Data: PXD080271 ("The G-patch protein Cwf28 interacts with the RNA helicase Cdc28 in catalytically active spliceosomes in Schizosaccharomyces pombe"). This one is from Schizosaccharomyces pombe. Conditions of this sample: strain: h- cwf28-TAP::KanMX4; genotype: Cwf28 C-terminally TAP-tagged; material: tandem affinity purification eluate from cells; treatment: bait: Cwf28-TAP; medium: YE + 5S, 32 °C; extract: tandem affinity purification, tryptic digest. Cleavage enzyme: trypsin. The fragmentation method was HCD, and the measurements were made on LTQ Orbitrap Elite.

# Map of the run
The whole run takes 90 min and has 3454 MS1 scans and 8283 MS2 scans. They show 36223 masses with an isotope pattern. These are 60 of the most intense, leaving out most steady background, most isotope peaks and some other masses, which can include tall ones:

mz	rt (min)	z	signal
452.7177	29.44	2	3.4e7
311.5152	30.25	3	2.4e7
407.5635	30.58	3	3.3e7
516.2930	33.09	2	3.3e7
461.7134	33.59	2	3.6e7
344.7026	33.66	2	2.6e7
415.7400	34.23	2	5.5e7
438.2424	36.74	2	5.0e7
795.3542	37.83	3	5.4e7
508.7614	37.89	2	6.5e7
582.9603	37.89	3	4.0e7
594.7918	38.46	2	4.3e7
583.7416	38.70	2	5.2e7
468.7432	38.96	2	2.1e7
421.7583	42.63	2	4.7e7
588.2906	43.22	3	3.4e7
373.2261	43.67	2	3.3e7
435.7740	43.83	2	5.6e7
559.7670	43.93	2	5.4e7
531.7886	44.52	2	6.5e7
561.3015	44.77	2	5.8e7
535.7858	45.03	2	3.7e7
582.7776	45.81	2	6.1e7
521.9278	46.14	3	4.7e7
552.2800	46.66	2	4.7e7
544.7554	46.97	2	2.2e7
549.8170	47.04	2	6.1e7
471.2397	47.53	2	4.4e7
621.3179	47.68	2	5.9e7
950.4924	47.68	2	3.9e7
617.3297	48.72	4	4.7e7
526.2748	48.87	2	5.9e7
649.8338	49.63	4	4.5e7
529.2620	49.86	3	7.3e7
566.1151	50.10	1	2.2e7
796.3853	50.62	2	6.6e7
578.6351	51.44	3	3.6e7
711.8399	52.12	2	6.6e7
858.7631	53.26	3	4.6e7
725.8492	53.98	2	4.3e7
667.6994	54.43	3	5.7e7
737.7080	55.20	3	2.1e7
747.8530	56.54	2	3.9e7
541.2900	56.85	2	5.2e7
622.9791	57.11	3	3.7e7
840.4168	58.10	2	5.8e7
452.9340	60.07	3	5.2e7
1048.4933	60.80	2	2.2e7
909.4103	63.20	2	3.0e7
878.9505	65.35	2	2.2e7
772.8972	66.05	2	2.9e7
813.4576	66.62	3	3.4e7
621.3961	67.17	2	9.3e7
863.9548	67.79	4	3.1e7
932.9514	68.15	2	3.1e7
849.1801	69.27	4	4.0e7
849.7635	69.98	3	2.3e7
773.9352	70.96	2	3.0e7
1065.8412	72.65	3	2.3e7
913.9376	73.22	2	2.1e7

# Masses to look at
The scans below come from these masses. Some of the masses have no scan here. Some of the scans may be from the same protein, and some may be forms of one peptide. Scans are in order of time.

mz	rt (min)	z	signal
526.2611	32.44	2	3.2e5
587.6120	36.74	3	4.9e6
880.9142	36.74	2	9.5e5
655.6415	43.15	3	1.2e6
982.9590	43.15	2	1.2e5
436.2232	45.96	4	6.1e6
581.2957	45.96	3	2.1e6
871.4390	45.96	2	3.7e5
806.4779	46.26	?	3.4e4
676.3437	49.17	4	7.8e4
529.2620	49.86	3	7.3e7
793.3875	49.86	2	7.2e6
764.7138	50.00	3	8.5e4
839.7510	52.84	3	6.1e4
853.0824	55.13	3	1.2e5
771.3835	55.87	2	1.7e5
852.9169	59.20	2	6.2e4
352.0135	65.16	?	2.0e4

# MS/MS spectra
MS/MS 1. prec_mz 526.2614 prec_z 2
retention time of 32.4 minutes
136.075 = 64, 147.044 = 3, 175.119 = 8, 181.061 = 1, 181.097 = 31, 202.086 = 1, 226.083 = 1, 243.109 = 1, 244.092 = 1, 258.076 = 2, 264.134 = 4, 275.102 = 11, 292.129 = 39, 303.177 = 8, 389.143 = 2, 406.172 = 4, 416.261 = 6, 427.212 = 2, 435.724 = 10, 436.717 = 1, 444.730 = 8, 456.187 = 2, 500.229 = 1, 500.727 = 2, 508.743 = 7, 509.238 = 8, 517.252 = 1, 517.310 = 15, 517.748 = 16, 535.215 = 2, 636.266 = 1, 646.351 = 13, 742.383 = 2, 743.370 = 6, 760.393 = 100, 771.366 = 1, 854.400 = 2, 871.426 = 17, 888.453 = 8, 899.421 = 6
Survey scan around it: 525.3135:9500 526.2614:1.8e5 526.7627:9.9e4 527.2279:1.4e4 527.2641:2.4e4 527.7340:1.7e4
Peptide candidates:
* YQNETIQR, very high, 99%
Fragment assignments:
ion	m/z
y1	175.119
y2	303.177
y3	416.261
y4	517.310
y5	646.351
y6	760.393
y7	888.453
y7++	444.730
b2	292.129
b3	406.172
b4	535.215
b5	636.266
y6-H2O	742.383
y6-NH3	743.370
y7-NH3	871.426
y7-H2O++	435.724
b2-NH3	275.102
b3-NH3	389.143
a2	264.134
p-H2O++	517.252
p-NH3++	517.748
internal NE-H2O	226.083
internal QN	243.109
internal NE	244.092
immonium Y	136.075

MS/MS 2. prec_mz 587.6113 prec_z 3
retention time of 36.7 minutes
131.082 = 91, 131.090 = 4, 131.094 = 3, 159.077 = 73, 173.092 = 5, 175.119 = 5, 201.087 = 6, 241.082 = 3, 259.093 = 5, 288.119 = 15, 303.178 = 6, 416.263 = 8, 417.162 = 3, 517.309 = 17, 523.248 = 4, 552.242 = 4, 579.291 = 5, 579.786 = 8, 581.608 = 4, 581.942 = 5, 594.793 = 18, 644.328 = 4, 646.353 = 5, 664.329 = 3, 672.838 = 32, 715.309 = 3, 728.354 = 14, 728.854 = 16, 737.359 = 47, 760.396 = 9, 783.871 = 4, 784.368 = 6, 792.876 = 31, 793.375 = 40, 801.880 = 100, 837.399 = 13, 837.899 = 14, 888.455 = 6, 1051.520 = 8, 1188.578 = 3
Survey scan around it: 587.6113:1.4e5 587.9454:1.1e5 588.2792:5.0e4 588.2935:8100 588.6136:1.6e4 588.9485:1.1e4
Compared with scan 1, the neutral mass is about 709.30 Da heavier. Shared peaks include scan 1's y1, y2, y3, y4, y5, y6 and y7.
Peptide candidates:
* SAEEGVHYQNETIQR, very high, 99%
Fragment assignments:
ion	m/z
y1	175.119
y2	303.178
y3	416.263
y4	517.309
y5	646.353
y6	760.396
y7	888.455
y8	1051.520
y9	1188.578
y9++	594.793
y10++	644.328
y11++	672.838
y12++	737.359
y13++	801.880
y14++	837.399
b2	159.077
b3	288.119
b4	417.162
y11-NH3++	664.329
y12-H2O++	728.354
y13-H2O++	792.876
a2	131.082
p-H2O+++	581.608
p-NH3+++	581.942
internal AE-CO	173.092
internal AE	201.087
internal EE-H2O	241.082
internal EE	259.093
y12-H2O++ isotope	728.854
y13-H2O++ isotope	793.375
y14++ isotope	837.899

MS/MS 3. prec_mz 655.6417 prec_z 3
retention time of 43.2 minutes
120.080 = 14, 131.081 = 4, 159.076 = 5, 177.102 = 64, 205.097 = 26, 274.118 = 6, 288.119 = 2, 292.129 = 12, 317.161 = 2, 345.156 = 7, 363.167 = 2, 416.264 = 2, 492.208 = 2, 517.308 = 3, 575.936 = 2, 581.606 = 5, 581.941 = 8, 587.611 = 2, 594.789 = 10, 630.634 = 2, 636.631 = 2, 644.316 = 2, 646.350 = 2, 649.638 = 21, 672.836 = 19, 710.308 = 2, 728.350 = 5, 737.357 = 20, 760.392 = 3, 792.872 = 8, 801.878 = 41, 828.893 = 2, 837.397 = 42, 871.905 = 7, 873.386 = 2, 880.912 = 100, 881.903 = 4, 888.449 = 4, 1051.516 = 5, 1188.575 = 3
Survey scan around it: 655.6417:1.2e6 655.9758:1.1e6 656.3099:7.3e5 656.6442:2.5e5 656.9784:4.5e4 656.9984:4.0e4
Against scan 2, the neutral mass is about 204.09 Da heavier. Shared peaks include scan 2's y7, y8, y9, y9++, y11++, y12++, y13++ and y14++. Shifted by that mass: scan 2's b2 to 363.167 (b4 here), b3 to 492.208 (b5 here).
Peptide candidates:
* GFSAEEGVHYQNETIQR, very high, 99%
Fragment assignments:
ion	m/z
y3	416.264
y4	517.308
y5	646.350
y6	760.392
y7	888.449
y8	1051.516
y9	1188.575
y9++	594.789
y11++	672.836
y12++	737.357
y13++	801.878
y14++	837.397
y15++	880.912
y15+++	587.611
y16+++	636.631
b2	205.097
b3	292.129
b4	363.167
b5	492.208
y12-H2O++	728.350
y13-H2O++	792.872
y15-H2O++	871.905
b3-H2O	274.118
b4-H2O	345.156
a2	177.102
p-H2O+++	649.638
internal SA-CO	131.081
internal SA	159.076
internal SAE	288.119
immonium F	120.080

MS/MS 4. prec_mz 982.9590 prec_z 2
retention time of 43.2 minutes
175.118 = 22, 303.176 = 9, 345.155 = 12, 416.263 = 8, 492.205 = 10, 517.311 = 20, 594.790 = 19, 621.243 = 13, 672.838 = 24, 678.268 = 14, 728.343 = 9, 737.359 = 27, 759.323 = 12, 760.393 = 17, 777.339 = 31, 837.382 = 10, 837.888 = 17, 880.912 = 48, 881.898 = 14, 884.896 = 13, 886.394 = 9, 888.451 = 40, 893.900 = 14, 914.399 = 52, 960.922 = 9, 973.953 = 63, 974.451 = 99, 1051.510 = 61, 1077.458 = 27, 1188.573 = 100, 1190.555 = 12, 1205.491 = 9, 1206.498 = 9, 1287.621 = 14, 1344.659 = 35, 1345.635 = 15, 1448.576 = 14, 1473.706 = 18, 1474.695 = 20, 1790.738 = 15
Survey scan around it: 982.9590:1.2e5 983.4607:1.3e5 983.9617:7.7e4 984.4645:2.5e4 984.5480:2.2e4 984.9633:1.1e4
Same neutral mass as scan 3, at another charge and at about the same time. The peaks in common include scan 3's y7, y8, y9, y9++, y11++, y12++, y14++ and y15++.
Peptide candidates:
* GFSAEEGVHYQNETIQR, very high, 99%
Fragment assignments:
ion	m/z
y1	175.118
y2	303.176
y3	416.263
y4	517.311
y6	760.393
y7	888.451
y8	1051.510
y9	1188.573
y9++	594.790
y11	1344.659
y11++	672.838
y12	1473.706
y12++	737.359
y14++	837.382
y15++	880.912
b5	492.205
b6	621.243
b7	678.268
b8	777.339
b9	914.399
b10	1077.458
y12-H2O++	728.343
b4-H2O	345.155
b8-H2O	759.323
p-H2O++	973.953
p-NH3++	974.451
y14++ isotope	837.888

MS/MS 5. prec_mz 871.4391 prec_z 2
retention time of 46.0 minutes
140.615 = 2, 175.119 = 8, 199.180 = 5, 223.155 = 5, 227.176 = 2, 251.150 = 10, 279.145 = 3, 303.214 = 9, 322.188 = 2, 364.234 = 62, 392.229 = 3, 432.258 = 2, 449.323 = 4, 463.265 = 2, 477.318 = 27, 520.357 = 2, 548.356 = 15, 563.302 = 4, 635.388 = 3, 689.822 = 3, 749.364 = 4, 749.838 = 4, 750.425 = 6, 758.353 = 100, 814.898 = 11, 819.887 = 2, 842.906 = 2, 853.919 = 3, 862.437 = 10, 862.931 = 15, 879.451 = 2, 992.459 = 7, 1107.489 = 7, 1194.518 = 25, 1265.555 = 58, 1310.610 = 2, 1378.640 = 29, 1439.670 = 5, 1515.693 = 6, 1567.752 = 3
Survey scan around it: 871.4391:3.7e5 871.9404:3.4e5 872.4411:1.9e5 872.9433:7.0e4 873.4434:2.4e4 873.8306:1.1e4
Peptide candidates:
* IIHIASDENWMEKR, very high, 99%
Fragment assignments:
ion	m/z
y1	175.119
y2	303.214
y3	432.258
y4	563.302
y7	992.459
y8	1107.489
y9	1194.518
y10	1265.555
y11	1378.640
y11++	689.822
y12	1515.693
y12++	758.353
y13++	814.898
b2	227.176
b3	364.234
b4	477.318
b5	548.356
b6	635.388
b8	879.451
b11	1310.610
b12	1439.670
b13	1567.752
y12-NH3++	749.838
a2	199.180
a4	449.323
a5	520.357
p-H2O++	862.437
p-NH3++	862.931
internal IH-CO	223.155
internal IH	251.150
internal HIA	322.188

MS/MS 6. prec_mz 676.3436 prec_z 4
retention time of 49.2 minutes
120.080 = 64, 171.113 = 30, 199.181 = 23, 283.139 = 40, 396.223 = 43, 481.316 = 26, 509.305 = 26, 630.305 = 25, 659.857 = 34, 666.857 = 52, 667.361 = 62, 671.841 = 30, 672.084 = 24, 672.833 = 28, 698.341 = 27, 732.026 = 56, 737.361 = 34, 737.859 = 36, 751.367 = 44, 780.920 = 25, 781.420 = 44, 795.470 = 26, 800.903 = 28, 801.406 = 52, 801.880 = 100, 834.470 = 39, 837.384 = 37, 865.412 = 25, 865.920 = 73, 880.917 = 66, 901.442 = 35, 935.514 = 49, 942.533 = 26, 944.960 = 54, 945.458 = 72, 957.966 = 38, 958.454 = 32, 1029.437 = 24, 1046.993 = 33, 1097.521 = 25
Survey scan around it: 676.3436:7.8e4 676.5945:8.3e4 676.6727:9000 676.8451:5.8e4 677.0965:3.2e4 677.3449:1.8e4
Peptide candidates: no reliable match

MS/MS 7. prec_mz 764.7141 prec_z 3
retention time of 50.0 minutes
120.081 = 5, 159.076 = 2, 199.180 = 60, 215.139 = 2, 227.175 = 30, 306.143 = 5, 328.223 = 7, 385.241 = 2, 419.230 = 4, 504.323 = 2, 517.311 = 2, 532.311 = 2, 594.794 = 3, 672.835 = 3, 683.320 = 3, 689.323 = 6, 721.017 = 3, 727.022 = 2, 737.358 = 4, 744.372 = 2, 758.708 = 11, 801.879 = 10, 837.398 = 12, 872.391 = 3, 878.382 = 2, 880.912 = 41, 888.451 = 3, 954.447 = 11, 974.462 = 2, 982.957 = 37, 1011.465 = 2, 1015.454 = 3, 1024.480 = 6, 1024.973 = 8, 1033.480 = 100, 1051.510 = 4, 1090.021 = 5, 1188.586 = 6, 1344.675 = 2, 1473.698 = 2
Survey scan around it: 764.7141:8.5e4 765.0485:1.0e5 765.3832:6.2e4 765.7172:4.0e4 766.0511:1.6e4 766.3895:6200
Against scan 4, the neutral mass is about 327.22 Da heavier. Recurring here: scan 4's y9, y9++, y11, y11++, y12, y12++, y14++ and y15++.
Peptide candidates:
* LITGFSAEEGVHYQNETIQR, very high, 99%
Fragment assignments:
ion	m/z
y4	517.311
y7	888.451
y8	1051.510
y9	1188.586
y9++	594.794
y11	1344.675
y11++	672.835
y12	1473.698
y12++	737.358
y13++	801.879
y14++	837.398
y15++	880.912
y16++	954.447
y17++	982.957
y18++	1033.480
y18+++	689.323
y19++	1090.021
y19+++	727.022
b2	227.175
b3	328.223
b4	385.241
b5	532.311
y15-NH3++	872.391
y18-H2O++	1024.480
y18-NH3++	1024.973
a2	199.180
p-H2O+++	758.708
internal TG	159.076
internal IT	215.139
internal TGF	306.143
internal ITGF	419.230
immonium F	120.081

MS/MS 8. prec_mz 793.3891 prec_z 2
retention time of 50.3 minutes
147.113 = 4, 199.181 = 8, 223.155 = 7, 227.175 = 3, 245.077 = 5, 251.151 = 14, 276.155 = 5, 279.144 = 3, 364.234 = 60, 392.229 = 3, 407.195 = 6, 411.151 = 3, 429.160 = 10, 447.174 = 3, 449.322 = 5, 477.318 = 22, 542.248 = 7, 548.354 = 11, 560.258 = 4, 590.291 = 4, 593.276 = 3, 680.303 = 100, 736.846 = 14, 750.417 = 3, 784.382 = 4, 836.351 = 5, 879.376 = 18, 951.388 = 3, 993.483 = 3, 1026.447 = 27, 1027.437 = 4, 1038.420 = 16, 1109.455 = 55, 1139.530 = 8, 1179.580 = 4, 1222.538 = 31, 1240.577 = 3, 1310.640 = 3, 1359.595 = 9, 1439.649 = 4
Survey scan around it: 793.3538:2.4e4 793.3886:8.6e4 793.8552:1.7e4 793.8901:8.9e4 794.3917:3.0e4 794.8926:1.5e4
Compared with scan 5, this peptide measures about 156.10 Da lighter. Recurring here: scan 5's b2, b3, b4, b5 and b12. Moved by the same mass: scan 5's y2 to 147.113 (y1 here), y3 to 276.155 (y2 here), y4 to 407.195 (y3 here), y7 to 836.351 (y6 here), y8 to 951.388 (y7 here).
Peptide candidates:
* IIHIASDENWMEK, very high, 99%
Fragment assignments:
ion	m/z
y1	147.113
y2	276.155
y3	407.195
y4	593.276
y6	836.351
y7	951.388
y8	1038.420
y9	1109.455
y10	1222.538
y11	1359.595
y11++	680.303
y12++	736.846
b2	227.175
b3	364.234
b4	477.318
b5	548.354
b7	750.417
b10	1179.580
b10++	590.291
b12	1439.649
a2	199.181
a4	449.322
p-H2O++	784.382
internal IH-CO	223.155
internal DE	245.077
internal IH	251.151

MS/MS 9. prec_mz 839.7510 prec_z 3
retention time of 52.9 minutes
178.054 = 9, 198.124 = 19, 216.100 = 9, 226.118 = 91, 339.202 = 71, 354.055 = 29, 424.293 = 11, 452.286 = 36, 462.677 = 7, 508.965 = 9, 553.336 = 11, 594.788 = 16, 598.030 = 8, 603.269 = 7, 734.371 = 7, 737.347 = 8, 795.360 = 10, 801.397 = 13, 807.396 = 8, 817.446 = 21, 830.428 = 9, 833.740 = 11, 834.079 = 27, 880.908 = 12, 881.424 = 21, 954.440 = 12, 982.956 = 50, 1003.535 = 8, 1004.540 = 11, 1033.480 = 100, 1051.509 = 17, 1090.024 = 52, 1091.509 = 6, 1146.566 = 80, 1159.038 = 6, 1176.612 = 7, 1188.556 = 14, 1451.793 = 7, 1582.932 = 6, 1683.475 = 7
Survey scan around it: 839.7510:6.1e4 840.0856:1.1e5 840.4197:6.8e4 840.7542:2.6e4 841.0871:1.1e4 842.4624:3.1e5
Relative to scan 7, the neutral mass is about 225.11 Da heavier. Shared peaks include scan 7's y8, y9++, y12++, y15++, y16++, y17++, y18++ and y19++. Shifted by that mass: that scan's b2 to 452.286 (b4 here), b3 to 553.336 (b5 here).
Peptide candidates:
* PQLITGFSAEEGVHYQNETIQR, high, 90%
Fragment assignments:
ion	m/z
y8	1051.509
y9	1188.556
y9++	594.788
y12++	737.347
y15++	880.908
y16++	954.440
y17++	982.956
y18++	1033.480
y19++	1090.024
y20++	1146.566
y21+++	807.396
b2	226.118
b3	339.202
b4	452.286
b5	553.336
a2	198.124
a4	424.293
p-H2O+++	833.740
p-NH3+++	834.079

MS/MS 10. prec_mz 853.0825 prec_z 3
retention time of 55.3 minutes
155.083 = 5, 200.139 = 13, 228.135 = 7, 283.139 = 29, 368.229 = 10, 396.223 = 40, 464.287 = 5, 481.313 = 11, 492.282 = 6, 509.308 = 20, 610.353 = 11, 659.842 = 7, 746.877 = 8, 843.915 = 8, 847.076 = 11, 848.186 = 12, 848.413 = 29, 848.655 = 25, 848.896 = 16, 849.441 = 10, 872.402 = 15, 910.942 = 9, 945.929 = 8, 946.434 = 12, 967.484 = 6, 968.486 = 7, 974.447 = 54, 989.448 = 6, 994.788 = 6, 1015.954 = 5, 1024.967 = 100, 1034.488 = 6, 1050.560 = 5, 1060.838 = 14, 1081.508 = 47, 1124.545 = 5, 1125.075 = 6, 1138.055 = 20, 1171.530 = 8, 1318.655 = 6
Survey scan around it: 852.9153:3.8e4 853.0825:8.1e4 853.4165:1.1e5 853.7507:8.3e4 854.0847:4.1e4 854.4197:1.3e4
Peptide candidates:
* GPQLITGFSAEEGVHYQN[Ammonia-loss]ETIQR, very low, 15%
* GPQLITGFSAEEGVHYQ[Ammonia-loss]NETIQR, very low, 10%
* GPQLITGFSAEEGVHYQNETIQ[Ammonia-loss]R, very low, 10%
* other, moderate, 65%
Fragment assignments under the best match:
ion	m/z
y8	1034.488
y9	1171.530
y15++	872.402
y16++	945.929
y17++	974.447
y18++	1024.967
y19++	1081.508
y20++	1138.055
b2	155.083
b3	283.139
b4	396.223
b5	509.308
b6	610.353
b16++	843.915
y18-H2O++	1015.954
b5-NH3	492.282
a4	368.229
a5	481.313
p-H2O+++	847.076
y16++ isotope	946.434

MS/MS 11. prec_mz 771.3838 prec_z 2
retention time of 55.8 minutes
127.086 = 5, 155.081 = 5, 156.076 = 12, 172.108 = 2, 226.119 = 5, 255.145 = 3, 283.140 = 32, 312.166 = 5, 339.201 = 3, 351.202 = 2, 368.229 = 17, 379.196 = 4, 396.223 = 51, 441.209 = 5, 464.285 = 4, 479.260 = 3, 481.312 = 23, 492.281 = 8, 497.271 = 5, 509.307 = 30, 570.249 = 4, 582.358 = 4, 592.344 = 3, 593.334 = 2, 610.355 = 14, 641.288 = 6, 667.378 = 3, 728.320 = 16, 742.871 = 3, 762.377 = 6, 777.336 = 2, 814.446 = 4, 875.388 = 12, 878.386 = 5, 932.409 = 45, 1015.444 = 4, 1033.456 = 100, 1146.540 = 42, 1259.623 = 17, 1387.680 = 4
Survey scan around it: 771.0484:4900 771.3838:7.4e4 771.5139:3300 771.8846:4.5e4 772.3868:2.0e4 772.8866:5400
Peptide candidates:
* GPQLITGFSAEEGVH, very high, 99%
Fragment assignments:
ion	m/z
y1	156.076
y2	255.145
y3	312.166
y4	441.209
y5	570.249
y6	641.288
y7	728.320
y8	875.388
y9	932.409
y10	1033.456
y11	1146.540
y12	1259.623
y13	1387.680
y14++	742.871
b2	155.081
b3	283.140
b4	396.223
b5	509.307
b6	610.355
b7	667.378
b8	814.446
y10-H2O	1015.444
b4-NH3	379.196
b5-NH3	492.281
b6-H2O	592.344
b6-NH3	593.334
a2	127.086
a4	368.229
a5	481.312
a6	582.358
p-H2O++	762.377
internal PQ	226.119
internal PQL	339.201

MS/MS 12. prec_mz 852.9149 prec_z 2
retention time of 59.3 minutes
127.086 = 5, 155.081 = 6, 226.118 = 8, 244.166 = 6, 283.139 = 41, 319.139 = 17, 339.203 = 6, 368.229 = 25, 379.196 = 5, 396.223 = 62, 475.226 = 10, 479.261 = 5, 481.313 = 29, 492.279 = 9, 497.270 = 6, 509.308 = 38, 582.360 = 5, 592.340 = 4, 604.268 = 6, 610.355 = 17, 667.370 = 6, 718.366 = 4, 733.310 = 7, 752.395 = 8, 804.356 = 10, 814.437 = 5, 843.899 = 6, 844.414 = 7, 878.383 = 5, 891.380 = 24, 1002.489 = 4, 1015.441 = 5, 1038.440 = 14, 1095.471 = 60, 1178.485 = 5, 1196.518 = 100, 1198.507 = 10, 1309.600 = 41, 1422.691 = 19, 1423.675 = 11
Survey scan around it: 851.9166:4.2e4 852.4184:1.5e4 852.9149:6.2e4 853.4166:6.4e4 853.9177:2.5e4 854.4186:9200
Compared with scan 11, the neutral mass is about 163.06 Da heavier. Recurring here: that scan's b2, b3, b4, b5, b6, b7 and b8. Shifted by that mass: scan 11's y1 to 319.139 (y2 here), y3 to 475.226 (y4 here), y4 to 604.268 (y5 here), y5 to 733.310 (y6 here), y6 to 804.356 (y7 here).
Peptide candidates:
* GPQLITGFSAEEGVHY, very high, 99%
Fragment assignments:
ion	m/z
y2	319.139
y4	475.226
y5	604.268
y6	733.310
y7	804.356
y8	891.380
y9	1038.440
y10	1095.471
y11	1196.518
y12	1309.600
y13	1422.691
b2	155.081
b3	283.139
b4	396.223
b5	509.308
b6	610.355
b7	667.370
b8	814.437
b4-NH3	379.196
b5-NH3	492.279
b6-H2O	592.340
a2	127.086
a4	368.229
a5	481.313
a6	582.360
p-H2O++	843.899
internal PQ	226.118
internal PQL	339.203

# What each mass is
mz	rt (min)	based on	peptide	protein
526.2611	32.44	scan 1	YQNETIQR	cwf28
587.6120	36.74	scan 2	SAEEGVHYQNETIQR	cwf28
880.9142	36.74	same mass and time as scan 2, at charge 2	SAEEGVHYQNETIQR	cwf28
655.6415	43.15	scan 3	GFSAEEGVHYQNETIQR	cwf28
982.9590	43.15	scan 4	GFSAEEGVHYQNETIQR	cwf28
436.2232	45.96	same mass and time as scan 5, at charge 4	IIHIASDENWMEKR	cwf28
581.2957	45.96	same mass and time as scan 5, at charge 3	IIHIASDENWMEKR	cwf28
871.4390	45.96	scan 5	IIHIASDENWMEKR	cwf28
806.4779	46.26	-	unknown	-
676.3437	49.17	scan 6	unknown	-
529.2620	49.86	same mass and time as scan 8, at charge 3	IIHIASDENWMEK	cwf28
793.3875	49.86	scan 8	IIHIASDENWMEK	cwf28
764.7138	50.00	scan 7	LITGFSAEEGVHYQNETIQR	cwf28
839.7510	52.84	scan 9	PQLITGFSAEEGVHYQNETIQR	cwf28
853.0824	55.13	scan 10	GPQLITGFSAEEGVHYQN[Ammonia-loss]ETIQR (only a guess)	cwf28, if the peptide is right
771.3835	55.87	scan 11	GPQLITGFSAEEGVH	cwf28
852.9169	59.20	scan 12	GPQLITGFSAEEGVHY	cwf28
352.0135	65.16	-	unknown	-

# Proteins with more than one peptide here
- Scans 1, 2, 3, 4, 5, 7, 8, 9, 11 and 12: 9 peptides of Pre-mRNA-splicing factor cwf28 (cwf28, O43031). These scans cover residues 23-45 and 55-68 of its 381 residues. Scan 10 may belong here too.